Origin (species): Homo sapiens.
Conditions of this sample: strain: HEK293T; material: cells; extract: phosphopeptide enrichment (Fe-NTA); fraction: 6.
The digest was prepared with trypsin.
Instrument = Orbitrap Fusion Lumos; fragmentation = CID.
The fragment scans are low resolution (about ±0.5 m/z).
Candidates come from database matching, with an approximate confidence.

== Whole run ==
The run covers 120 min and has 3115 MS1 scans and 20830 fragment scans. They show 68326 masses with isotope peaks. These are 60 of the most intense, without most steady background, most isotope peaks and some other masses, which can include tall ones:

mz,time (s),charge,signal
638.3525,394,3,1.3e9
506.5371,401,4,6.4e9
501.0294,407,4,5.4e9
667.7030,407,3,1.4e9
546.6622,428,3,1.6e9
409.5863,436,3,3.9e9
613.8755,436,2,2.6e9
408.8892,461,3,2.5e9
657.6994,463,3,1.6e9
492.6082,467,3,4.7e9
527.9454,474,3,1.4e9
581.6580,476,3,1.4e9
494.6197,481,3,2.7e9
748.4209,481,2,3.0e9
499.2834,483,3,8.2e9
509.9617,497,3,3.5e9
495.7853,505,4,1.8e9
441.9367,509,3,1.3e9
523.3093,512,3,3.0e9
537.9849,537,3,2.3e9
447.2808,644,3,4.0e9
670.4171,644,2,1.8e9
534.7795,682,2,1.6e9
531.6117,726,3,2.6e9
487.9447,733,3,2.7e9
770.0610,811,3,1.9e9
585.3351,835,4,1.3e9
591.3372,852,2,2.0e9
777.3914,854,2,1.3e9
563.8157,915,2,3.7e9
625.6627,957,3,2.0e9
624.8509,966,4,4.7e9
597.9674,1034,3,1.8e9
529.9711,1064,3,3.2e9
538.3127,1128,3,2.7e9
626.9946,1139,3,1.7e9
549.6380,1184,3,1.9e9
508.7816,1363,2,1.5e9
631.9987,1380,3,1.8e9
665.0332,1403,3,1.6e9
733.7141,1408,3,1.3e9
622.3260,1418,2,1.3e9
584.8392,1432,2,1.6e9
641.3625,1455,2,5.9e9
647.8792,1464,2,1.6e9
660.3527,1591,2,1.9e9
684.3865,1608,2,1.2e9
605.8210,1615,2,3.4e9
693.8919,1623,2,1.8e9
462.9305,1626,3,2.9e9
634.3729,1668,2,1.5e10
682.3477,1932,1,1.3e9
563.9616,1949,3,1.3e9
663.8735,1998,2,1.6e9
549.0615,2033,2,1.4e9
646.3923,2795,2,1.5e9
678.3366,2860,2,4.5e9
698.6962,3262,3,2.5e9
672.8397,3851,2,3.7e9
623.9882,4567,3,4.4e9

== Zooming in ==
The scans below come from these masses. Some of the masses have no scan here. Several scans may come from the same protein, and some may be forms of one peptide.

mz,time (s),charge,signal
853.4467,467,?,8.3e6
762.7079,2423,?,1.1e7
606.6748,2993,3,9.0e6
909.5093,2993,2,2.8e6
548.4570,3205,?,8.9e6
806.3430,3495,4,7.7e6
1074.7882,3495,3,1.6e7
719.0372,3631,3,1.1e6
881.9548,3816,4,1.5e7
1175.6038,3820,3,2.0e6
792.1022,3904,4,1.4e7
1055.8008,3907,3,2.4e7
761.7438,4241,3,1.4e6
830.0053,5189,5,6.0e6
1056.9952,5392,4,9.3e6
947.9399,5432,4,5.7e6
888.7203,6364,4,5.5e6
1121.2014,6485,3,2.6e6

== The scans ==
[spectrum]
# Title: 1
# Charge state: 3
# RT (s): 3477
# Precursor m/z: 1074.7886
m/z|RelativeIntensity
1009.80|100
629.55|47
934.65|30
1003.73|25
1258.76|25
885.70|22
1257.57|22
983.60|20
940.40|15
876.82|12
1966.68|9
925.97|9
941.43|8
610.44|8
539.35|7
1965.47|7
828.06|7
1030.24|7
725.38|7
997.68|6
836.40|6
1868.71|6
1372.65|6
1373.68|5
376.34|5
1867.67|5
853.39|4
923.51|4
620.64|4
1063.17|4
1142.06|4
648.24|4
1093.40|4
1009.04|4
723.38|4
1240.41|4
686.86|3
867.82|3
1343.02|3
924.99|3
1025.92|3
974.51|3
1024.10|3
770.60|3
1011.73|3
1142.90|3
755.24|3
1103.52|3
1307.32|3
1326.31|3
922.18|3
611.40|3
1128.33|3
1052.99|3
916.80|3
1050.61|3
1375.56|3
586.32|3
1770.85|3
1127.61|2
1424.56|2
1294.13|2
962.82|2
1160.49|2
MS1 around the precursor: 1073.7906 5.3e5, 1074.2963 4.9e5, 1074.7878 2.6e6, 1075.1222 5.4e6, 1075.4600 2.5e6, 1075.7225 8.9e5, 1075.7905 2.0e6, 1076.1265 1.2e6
Likeliest peptide: (+229.16)-NLEHLSS(+79.97)FSS(+79.97)DEDDPGYSQDAYK(+229.16) (0.25); or (+229.16)-NLEHLSS(+79.97)FS(+79.97)SDEDDPGYSQDAYK(+229.16) (0.25); or (+229.16)-NLEHLSSFS(+79.97)S(+79.97)DEDDPGYSQDAYK(+229.16) (0.20); or (+229.16)-NLEHLS(+79.97)SFSS(+79.97)DEDDPGYSQDAYK(+229.16) (0.10)
The peaks do not settle the modification site.
From: Glutamine and serine-rich protein 1 (QSER1, Q2KHR3), if the peptide is right
Annotation for the leading candidate: [(629.55, "y9^2"), (934.65, "b14-98^2"), (1257.57, "y9"), (983.60, "b14^2"), (940.40, "y6"), (876.82, "b13-98^2"), (925.97, "b13^2"), (941.43, "y6 M+1"), (610.44, "y3"), (539.35, "y2"), (725.38, "y4"), (1868.71, "b14-98 M+1"), (1372.65, "y10"), (1373.68, "y10 M+1"), (376.34, "y1"), (1867.67, "b14-98"), (853.39, "y5"), (923.51, "b6"), (1093.40, "b17-98^2"), (723.38, "b4"), (686.86, "y10^2"), (974.51, "b14-18^2"), (1011.73, "b16-98^2"), (1103.52, "y7"), (611.40, "y3 M+1"), (586.32, "b3"), (1160.49, "y8")]

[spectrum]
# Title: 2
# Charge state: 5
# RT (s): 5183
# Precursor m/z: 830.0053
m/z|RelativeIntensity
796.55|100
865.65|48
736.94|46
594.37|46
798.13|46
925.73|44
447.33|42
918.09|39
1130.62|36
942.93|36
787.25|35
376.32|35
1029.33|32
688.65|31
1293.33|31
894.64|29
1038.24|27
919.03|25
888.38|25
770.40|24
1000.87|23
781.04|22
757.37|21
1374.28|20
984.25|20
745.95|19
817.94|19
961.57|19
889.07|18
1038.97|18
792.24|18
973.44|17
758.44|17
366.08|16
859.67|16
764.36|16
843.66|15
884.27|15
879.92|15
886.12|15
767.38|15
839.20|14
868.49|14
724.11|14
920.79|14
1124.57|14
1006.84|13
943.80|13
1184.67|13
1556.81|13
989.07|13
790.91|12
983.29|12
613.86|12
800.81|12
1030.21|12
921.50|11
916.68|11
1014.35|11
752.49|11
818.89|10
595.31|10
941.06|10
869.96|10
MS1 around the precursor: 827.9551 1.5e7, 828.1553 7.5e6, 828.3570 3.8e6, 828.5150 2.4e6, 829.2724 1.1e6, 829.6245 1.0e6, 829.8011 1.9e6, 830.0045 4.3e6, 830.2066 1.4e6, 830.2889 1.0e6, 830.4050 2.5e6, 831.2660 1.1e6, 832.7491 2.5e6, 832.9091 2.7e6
Likeliest peptide: (+229.16)-K(+229.16)TPEGDAS(+79.97)PSTPEENETTTTSAFTIQEYFAK(+229.16) picked at isotope +1 (0.55); or (+229.16)-K(+229.16)T(+79.97)PEGDASPSTPEENETTTTSAFTIQEYFAK(+229.16) picked at isotope +1 (0.05); or (+229.16)-K(+229.16)TPEGDASPSTPEENETTTTSAFT(+79.97)IQEYFAK(+229.16) picked at isotope +1 (0.05); or (+229.16)-K(+229.16)TPEGDASPST(+79.97)PEENETTTTSAFTIQEYFAK(+229.16) picked at isotope +1 (0.05)
The peaks do not settle the modification site.
From: PIN2/TERF1-interacting telomerase inhibitor 1 (PINX1, Q96BK5), if the peptide is right
Annotation for the leading candidate: [(594.37, "y3"), (447.33, "y2"), (376.32, "y1"), (688.65, "y9^2 or b2"), (757.37, "y4"), (817.94, "y12^2"), (767.38, "y11^2"), (868.49, "y5-18 or y13^2"), (724.11, "y10^2"), (613.86, "b8-98^2"), (595.31, "y3 M+1")]

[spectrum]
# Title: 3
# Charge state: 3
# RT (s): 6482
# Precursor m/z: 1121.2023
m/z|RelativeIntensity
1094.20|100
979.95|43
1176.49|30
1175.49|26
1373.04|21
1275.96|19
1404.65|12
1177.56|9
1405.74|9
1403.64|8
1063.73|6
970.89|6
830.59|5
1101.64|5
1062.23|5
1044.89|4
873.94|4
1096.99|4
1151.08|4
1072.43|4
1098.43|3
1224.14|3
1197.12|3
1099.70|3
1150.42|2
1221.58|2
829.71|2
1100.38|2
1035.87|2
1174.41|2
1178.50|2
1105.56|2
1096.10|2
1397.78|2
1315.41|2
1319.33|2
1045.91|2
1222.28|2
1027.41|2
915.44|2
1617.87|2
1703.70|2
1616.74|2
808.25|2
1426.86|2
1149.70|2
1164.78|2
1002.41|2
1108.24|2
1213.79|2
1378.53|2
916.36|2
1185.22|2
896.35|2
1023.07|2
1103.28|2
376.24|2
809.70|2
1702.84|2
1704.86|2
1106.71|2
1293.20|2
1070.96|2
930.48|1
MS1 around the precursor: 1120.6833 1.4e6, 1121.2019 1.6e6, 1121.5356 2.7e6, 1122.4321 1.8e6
Likeliest peptide: unknown

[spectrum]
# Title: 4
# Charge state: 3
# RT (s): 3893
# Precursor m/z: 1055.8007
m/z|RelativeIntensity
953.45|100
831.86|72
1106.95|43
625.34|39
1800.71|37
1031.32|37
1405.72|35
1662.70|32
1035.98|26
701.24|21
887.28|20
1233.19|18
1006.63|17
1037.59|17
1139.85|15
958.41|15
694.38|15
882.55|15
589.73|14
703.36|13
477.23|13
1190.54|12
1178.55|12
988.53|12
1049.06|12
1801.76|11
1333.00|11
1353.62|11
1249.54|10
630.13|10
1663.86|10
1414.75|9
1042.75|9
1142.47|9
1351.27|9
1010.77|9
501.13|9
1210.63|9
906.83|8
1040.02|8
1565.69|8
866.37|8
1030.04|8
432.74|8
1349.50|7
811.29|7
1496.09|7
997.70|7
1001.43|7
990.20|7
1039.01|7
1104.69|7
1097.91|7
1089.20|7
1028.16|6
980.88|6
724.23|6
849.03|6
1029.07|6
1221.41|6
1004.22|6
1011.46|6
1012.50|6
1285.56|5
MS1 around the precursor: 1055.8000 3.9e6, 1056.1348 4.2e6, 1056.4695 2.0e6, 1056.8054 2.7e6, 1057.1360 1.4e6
Likeliest peptide: (+229.16)-QSHAASAAPQASS(+79.97)PPDYTMAWAEYYR (0.90); or (+229.16)-QSHAASAAPQAS(+79.97)SPPDYTMAWAEYYR (0.10)
The peaks do not settle the modification site.
From: Far upstream element-binding protein 3 (FUBP3, Q96I24)
Annotation for the leading candidate: [(953.45, "b8"), (831.86, "y13^2"), (1106.95, "y18^2"), (625.34, "b11^2 or a4"), (1405.72, "b24-18^2 or b13-98"), (1662.70, "y13"), (701.24, "y5"), (887.28, "y6"), (1233.19, "b21^2"), (1139.85, "b20^2"), (958.41, "y7"), (882.55, "b7"), (589.73, "b10^2"), (703.36, "b13-98^2"), (477.23, "b8^2"), (1190.54, "y9"), (1178.55, "b10"), (988.53, "b17^2"), (1333.00, "b23^2"), (1353.62, "y10"), (1249.54, "b11"), (630.13, "y4"), (1663.86, "y13 M+1"), (1414.75, "b24^2"), (1142.47, "y19^2"), (501.13, "y3"), (1565.69, "y12"), (866.37, "y14-98^2"), (1030.04, "b18-18^2"), (811.29, "b6"), (1496.09, "b25^2"), (990.20, "b18-98^2"), (1039.01, "b18^2"), (1104.69, "b19^2"), (1097.91, "y18-18^2"), (724.23, "b5"), (1221.41, "y21^2")]

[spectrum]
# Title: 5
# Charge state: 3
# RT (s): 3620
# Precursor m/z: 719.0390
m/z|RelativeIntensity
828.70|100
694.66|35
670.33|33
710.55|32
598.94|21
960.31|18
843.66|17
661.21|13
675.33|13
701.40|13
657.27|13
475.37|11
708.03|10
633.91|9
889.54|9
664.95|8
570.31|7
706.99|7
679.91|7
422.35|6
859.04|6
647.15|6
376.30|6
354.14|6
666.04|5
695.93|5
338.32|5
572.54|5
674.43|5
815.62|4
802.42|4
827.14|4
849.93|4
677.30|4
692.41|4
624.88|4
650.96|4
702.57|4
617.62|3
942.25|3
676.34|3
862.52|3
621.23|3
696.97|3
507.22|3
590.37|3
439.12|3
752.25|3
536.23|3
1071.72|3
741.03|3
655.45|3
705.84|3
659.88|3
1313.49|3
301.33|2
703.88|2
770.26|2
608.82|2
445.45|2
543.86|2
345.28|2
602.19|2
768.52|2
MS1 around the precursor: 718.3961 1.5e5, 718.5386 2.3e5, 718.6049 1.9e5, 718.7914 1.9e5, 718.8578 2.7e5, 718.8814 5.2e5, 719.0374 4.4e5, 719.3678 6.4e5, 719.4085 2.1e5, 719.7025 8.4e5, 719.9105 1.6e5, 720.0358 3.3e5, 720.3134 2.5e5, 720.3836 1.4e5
Likeliest peptide: (+229.16)-APPPPISPTQLSDVSS(+79.97)PR (0.85); or (+229.16)-APPPPISPTQLSDVS(+79.97)SPR (0.05)
The peaks do not settle the modification site.
From: Ankycorbin (RAI14, Q9P0K7)
Annotation for the leading candidate: [(633.91, "y11^2"), (889.54, "b7"), (664.95, "b11^2"), (859.04, "b15^2"), (815.62, "b14^2"), (802.42, "b6"), (677.30, "y12^2"), (439.12, "y3"), (301.33, "b1")]

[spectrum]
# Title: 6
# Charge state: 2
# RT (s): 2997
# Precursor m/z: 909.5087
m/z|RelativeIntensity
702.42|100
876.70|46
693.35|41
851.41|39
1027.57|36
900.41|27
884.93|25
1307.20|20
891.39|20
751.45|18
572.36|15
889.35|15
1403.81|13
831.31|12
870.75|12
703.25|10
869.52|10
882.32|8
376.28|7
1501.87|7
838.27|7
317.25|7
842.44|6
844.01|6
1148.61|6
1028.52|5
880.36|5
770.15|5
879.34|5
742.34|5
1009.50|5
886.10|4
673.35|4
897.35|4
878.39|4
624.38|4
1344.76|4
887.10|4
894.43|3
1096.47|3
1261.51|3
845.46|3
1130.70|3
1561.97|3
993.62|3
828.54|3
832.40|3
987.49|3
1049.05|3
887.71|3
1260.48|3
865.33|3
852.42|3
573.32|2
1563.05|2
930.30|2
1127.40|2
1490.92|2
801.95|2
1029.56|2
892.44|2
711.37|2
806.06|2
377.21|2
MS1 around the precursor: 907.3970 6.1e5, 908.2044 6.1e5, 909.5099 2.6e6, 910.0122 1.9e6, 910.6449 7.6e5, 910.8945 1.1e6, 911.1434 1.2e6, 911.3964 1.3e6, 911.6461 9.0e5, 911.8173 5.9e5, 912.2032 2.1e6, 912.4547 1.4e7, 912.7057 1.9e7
Likeliest peptide: (+229.16)-SPPLS(+79.97)PVGTTPVK(+229.16) (0.99)
From: Ashwin (C2orf49, Q9BVC5)
Annotation: [(702.42, "y12-98^2"), (693.35, "b5-98"), (1027.57, "y8"), (900.41, "precursor-18^2"), (751.45, "y12^2"), (572.36, "y3"), (889.35, "b7-98"), (1403.81, "y12-98"), (831.31, "y6"), (376.28, "y1"), (1501.87, "y12"), (317.25, "b1"), (1148.61, "b10-98"), (1028.52, "y8 M+1"), (1009.50, "y8-18"), (673.35, "y4"), (624.38, "b4"), (1344.76, "b12-98"), (1096.47, "y9-98"), (832.40, "y6 M+1"), (987.49, "b7"), (573.32, "y3 M+1"), (377.21, "y1 M+1")]

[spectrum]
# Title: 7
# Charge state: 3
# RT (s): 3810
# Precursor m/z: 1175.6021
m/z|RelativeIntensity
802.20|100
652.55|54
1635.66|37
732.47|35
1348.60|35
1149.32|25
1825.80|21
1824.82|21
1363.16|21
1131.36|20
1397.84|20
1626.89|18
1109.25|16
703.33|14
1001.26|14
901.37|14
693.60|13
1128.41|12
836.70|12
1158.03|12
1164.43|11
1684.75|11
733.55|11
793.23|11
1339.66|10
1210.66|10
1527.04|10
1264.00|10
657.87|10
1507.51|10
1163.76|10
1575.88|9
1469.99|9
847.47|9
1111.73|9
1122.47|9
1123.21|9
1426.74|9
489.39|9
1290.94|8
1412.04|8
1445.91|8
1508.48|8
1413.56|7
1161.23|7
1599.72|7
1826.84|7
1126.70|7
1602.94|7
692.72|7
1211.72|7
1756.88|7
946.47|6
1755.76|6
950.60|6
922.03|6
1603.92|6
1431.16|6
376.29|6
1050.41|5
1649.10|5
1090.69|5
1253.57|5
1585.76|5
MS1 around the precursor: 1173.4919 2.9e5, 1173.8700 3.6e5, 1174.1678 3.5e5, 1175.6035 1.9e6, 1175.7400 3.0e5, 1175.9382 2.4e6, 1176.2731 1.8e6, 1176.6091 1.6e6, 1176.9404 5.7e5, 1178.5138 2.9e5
Likeliest peptide: (+229.16)-PSSTTPTPLVSETGGNS(+79.97)PSDK(+229.16)VDNELK(+229.16) (0.98)
From: Glutamine and serine-rich protein 1 (QSER1, Q2KHR3)
Annotation: [(802.20, "y10^2"), (652.55, "y7^2"), (732.47, "y4"), (1348.60, "b23-98^2"), (1825.80, "b17-98 M+1"), (1824.82, "b17-98"), (1363.16, "y21^2"), (1109.25, "y17-98^2"), (703.33, "b5"), (1001.26, "y15-98^2 or b18-18^2"), (901.37, "b7"), (836.70, "y11-98^2"), (1158.03, "y17^2"), (733.55, "y4 M+1"), (793.23, "b14^2"), (1339.66, "b22^2"), (1210.66, "b10"), (1264.00, "y19^2 or y20-98^2"), (1507.51, "y25-98^2"), (1469.99, "b25-98^2"), (847.47, "y5"), (1111.73, "b20^2 or b9"), (1426.74, "b12"), (489.39, "y2"), (1290.94, "b22-98^2"), (1412.04, "y22^2"), (1413.56, "y23-98^2"), (1599.72, "y26^2"), (1602.94, "y10"), (1211.72, "b10 M+1"), (1756.88, "b16 M+1"), (946.47, "y6"), (1755.76, "b16"), (950.60, "y14-98^2"), (922.03, "y13-98^2"), (1603.92, "y10 M+1"), (376.29, "y1"), (1050.41, "y15^2"), (1585.76, "y10-17")]

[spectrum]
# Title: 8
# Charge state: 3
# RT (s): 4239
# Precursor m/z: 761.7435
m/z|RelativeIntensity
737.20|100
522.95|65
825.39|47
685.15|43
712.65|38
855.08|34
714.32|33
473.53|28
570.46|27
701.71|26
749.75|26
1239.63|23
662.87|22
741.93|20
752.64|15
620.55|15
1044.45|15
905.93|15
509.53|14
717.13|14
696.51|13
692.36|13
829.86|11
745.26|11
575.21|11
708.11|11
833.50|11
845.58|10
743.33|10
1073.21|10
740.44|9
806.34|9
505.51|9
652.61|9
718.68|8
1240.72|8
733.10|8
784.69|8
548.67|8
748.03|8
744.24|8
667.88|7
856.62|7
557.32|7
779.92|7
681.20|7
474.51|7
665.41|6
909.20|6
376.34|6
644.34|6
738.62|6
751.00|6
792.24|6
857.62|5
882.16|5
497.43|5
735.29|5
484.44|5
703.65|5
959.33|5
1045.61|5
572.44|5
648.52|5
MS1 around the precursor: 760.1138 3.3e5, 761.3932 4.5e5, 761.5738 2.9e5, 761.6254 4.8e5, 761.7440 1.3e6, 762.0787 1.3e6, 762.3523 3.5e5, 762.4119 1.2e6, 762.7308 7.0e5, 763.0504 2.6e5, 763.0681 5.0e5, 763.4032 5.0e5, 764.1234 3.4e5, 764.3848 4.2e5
Likeliest peptide: (+42.01)-TSPC(+57.02)SPPLK(+229.16)PPIS(+79.97)PPK(+229.16) (0.99)
From: Actin maturation protease (ACTMAP, Q5BKX5)
Annotation: [(737.20, "y4"), (522.95, "y7^2"), (685.15, "y14^3"), (855.08, "y11^2"), (714.32, "y15^3"), (570.46, "y3"), (701.71, "y8^2"), (1239.63, "b9"), (620.55, "b9^2"), (1044.45, "y7"), (905.93, "b14^2 or b15-98^2"), (575.21, "b5"), (833.50, "y5-17"), (806.34, "y10^2 or y11-98^2"), (1240.72, "b9 M+1"), (557.32, "b5-18"), (376.34, "y1"), (1045.61, "y7 M+1")]

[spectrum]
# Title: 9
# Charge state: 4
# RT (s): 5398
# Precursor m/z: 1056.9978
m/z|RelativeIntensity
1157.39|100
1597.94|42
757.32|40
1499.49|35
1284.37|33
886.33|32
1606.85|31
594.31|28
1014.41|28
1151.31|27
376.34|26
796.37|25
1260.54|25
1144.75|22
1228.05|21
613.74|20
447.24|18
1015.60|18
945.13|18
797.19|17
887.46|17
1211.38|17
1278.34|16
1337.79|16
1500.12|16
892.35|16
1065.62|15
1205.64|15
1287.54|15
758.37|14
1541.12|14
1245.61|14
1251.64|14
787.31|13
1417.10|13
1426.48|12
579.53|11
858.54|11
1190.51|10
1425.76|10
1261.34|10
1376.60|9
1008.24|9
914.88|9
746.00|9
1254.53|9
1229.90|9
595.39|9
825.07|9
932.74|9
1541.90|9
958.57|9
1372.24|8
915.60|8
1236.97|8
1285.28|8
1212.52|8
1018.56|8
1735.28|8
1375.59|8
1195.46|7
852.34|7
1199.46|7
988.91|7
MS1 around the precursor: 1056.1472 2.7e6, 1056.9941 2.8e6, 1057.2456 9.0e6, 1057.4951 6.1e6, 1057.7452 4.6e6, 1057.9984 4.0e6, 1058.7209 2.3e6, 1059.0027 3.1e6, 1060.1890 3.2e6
Likeliest peptide: (+229.16)-K(+229.16)TPEGDAS(+79.97)PST(+79.97)PEENETTTTSAFTIQEYFAK(+229.16) (0.40); or (+229.16)-K(+229.16)TPEGDAS(+79.97)PS(+79.97)TPEENETTTTSAFTIQEYFAK(+229.16) (0.35); or (+229.16)-K(+229.16)T(+79.97)PEGDAS(+79.97)PSTPEENETTTTSAFTIQEYFAK(+229.16) (0.05)
The peaks do not settle the modification site.
From: PIN2/TERF1-interacting telomerase inhibitor 1 (PINX1, Q96BK5), if the peptide is right
Annotation for the leading candidate: [(1157.39, "b7"), (757.32, "y4"), (1499.49, "b23^2"), (886.33, "y5"), (594.31, "y3"), (1014.41, "y6"), (796.37, "b11-98^2"), (1144.75, "b16^2"), (613.74, "b8-98^2"), (447.24, "y2"), (1015.60, "y6 M+1"), (887.46, "y5 M+1"), (758.37, "y4 M+1"), (1541.12, "b24-17^2 or b24-18^2"), (1245.61, "b18^2"), (1425.76, "b22^2"), (1376.60, "b22-98^2"), (595.39, "y3 M+1"), (958.57, "b13^2"), (1236.97, "b18-17^2 or b18-18^2"), (1375.59, "y9"), (1195.46, "b17^2")]

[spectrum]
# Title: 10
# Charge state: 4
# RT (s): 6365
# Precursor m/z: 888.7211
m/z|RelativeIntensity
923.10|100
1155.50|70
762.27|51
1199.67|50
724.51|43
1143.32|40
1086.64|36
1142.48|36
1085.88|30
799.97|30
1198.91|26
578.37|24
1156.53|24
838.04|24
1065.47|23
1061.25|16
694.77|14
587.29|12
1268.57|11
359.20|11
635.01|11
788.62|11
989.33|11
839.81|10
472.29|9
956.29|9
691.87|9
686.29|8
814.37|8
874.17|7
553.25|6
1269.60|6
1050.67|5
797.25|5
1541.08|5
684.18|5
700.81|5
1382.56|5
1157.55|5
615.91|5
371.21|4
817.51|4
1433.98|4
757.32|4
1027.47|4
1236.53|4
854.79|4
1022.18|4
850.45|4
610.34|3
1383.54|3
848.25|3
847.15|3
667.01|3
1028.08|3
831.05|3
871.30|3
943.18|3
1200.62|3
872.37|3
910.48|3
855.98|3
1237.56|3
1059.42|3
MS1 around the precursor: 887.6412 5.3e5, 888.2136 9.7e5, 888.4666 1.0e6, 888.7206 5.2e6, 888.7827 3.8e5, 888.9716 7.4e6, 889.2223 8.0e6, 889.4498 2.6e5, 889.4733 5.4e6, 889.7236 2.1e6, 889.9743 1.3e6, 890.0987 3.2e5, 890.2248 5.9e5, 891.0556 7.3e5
Likeliest peptide: (+229.16)-RPLSAS(+79.97)LGQLNEVGLPSAAILPDEGAVDLPSR (0.60); or (+229.16)-RPLS(+79.97)ASLGQLNEVGLPSAAILPDEGAVDLPSR (0.35)
The peaks do not settle the modification site.
From: Roquin-1 (RC3H1, Q5TC82)
Annotation for the leading candidate: [(1155.50, "y11"), (1142.48, "b20^2"), (1085.88, "b19^2"), (1198.91, "b22-98^2"), (578.37, "b3-18 or y11^2"), (1156.53, "y11 M+1"), (838.04, "b13^2"), (587.29, "y5"), (1268.57, "y12"), (359.20, "y3"), (635.01, "y12^2"), (788.62, "b12^2"), (989.33, "y20^2"), (472.29, "y4"), (686.29, "y6"), (814.37, "y8"), (874.17, "b15-98^2"), (1269.60, "y12 M+1"), (1050.67, "b18^2"), (817.51, "b14-98^2"), (757.32, "y7"), (610.34, "b9^2"), (667.01, "b10^2")]

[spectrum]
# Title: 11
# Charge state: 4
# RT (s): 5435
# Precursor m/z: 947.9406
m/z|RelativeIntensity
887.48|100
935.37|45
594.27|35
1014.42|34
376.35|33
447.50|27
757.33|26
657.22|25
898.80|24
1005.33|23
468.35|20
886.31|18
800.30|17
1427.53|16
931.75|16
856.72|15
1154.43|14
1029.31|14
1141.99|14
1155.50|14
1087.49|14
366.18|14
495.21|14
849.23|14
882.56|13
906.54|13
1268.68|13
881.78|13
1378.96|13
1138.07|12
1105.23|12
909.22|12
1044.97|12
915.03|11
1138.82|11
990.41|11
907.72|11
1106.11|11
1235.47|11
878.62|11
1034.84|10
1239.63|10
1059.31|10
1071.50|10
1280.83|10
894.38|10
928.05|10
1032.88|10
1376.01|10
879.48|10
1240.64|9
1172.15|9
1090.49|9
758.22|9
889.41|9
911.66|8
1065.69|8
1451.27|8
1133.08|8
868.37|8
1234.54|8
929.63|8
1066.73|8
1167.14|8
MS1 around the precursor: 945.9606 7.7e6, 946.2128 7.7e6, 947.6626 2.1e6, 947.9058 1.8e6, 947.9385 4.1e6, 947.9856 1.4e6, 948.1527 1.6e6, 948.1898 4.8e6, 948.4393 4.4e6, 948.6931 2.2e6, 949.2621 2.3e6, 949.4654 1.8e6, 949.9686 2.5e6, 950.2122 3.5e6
Likeliest peptide: (+229.16)-TPEGDASPSTPEENETTTTSAFT(+79.97)IQEYFAK(+229.16) picked at isotope +1 (0.40); or (+229.16)-TPEGDASPSTPEENETTTTS(+79.97)AFTIQEYFAK(+229.16) picked at isotope +1 (0.15); or (+229.16)-TPEGDASPST(+79.97)PEENETTTTSAFTIQEYFAK(+229.16) picked at isotope +1 (0.15); or (+229.16)-TPEGDASPSTPEENETTT(+79.97)TSAFTIQEYFAK(+229.16) picked at isotope +1 (0.05)
The peaks do not settle the modification site.
From: PIN2/TERF1-interacting telomerase inhibitor 1 (PINX1, Q96BK5), if the peptide is right
Annotation for the leading candidate: [(887.48, "b7"), (594.27, "y3"), (1014.42, "y6"), (376.35, "y1"), (757.33, "y4"), (886.31, "y5"), (800.30, "b6"), (1154.43, "b10-18"), (1071.50, "b9"), (758.22, "y4 M+1"), (1451.27, "y23^2"), (868.37, "y5-18"), (1167.14, "b21^2")]

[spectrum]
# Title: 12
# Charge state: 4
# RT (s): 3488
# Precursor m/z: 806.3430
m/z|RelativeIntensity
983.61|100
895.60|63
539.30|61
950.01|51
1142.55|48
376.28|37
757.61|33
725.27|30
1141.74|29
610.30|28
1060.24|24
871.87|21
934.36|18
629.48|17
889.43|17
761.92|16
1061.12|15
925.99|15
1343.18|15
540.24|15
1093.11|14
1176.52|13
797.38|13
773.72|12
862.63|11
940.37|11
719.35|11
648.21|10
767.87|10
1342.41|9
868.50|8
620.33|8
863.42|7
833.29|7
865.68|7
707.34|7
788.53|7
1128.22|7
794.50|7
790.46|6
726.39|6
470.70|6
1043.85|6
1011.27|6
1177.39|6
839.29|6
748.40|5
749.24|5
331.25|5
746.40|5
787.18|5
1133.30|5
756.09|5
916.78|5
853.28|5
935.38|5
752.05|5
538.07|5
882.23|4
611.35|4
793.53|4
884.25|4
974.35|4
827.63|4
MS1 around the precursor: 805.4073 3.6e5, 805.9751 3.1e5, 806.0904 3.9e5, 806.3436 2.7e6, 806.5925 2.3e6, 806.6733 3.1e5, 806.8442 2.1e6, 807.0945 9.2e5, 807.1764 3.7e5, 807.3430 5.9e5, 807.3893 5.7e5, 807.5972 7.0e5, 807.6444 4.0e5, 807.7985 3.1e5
Likeliest peptide: (+229.16)-NLEHLSS(+79.97)FSS(+79.97)DEDDPGYSQDAYK(+229.16) (0.20); or (+229.16)-NLEHLSS(+79.97)FS(+79.97)SDEDDPGYSQDAYK(+229.16) (0.20); or (+229.16)-NLEHLS(+79.97)S(+79.97)FSSDEDDPGYSQDAYK(+229.16) (0.15); or (+229.16)-NLEHLS(+79.97)SFS(+79.97)SDEDDPGYSQDAYK(+229.16) (0.15)
The peaks do not settle the modification site.
From: Glutamine and serine-rich protein 1 (QSER1, Q2KHR3), if the peptide is right
Annotation for the leading candidate: [(983.61, "b14^2"), (539.30, "y2"), (950.01, "y14^2"), (376.28, "y1"), (725.27, "y4"), (610.30, "y3"), (1060.24, "b16^2"), (934.36, "b14-98^2"), (629.48, "y9^2"), (925.99, "b13^2"), (540.24, "y2 M+1"), (1093.11, "b17-98^2"), (1176.52, "b18-18^2"), (940.37, "y6"), (1342.41, "b21^2"), (868.50, "b12^2"), (707.34, "y4-18"), (726.39, "y4 M+1"), (470.70, "y6^2"), (1011.27, "b16-98^2"), (746.40, "b10^2"), (853.28, "y5"), (611.35, "y3 M+1"), (974.35, "b14-18^2")]

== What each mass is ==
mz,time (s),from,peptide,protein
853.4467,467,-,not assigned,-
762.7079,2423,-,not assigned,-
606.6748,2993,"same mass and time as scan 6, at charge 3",(+229.16)-SPPLS(+79.97)PVGTTPVK(+229.16),C2orf49
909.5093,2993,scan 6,(+229.16)-SPPLS(+79.97)PVGTTPVK(+229.16),C2orf49
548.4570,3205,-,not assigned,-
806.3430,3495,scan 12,(+229.16)-NLEHLSS(+79.97)FSS(+79.97)DEDDPGYSQDAYK(+229.16) (only a guess),"QSER1, if the peptide is right"
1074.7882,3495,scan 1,(+229.16)-NLEHLSS(+79.97)FSS(+79.97)DEDDPGYSQDAYK(+229.16) (only a guess),"QSER1, if the peptide is right"
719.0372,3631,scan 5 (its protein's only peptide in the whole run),(+229.16)-APPPPISPTQLSDVSS(+79.97)PR (site uncertain),RAI14 (rests on one peptide)
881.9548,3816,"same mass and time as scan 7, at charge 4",(+229.16)-PSSTTPTPLVSETGGNS(+79.97)PSDK(+229.16)VDNELK(+229.16),QSER1
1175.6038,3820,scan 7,(+229.16)-PSSTTPTPLVSETGGNS(+79.97)PSDK(+229.16)VDNELK(+229.16),QSER1
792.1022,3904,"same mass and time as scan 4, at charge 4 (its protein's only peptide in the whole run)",(+229.16)-QSHAASAAPQASS(+79.97)PPDYTMAWAEYYR (site uncertain),FUBP3 (rests on one peptide)
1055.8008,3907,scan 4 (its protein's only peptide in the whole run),(+229.16)-QSHAASAAPQASS(+79.97)PPDYTMAWAEYYR (site uncertain),FUBP3 (rests on one peptide)
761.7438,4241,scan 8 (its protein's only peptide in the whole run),(+42.01)-TSPC(+57.02)SPPLK(+229.16)PPIS(+79.97)PPK(+229.16),ACTMAP (rests on one peptide)
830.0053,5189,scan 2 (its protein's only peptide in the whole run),(+229.16)-K(+229.16)TPEGDAS(+79.97)PSTPEENETTTTSAFTIQEYFAK(+229.16) picked at isotope +1 (uncertain),"PINX1, if the peptide is right (rests on one peptide)"
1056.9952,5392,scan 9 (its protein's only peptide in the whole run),(+229.16)-K(+229.16)TPEGDAS(+79.97)PST(+79.97)PEENETTTTSAFTIQEYFAK(+229.16) (only a guess),"PINX1, if the peptide is right (rests on one peptide)"
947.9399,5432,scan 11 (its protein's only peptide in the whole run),(+229.16)-TPEGDASPSTPEENETTTTSAFT(+79.97)IQEYFAK(+229.16) picked at isotope +1 (only a guess),"PINX1, if the peptide is right (rests on one peptide)"
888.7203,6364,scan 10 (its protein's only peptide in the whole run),(+229.16)-RPLSAS(+79.97)LGQLNEVGLPSAAILPDEGAVDLPSR (site uncertain),RC3H1 (rests on one peptide)
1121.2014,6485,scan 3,not assigned,-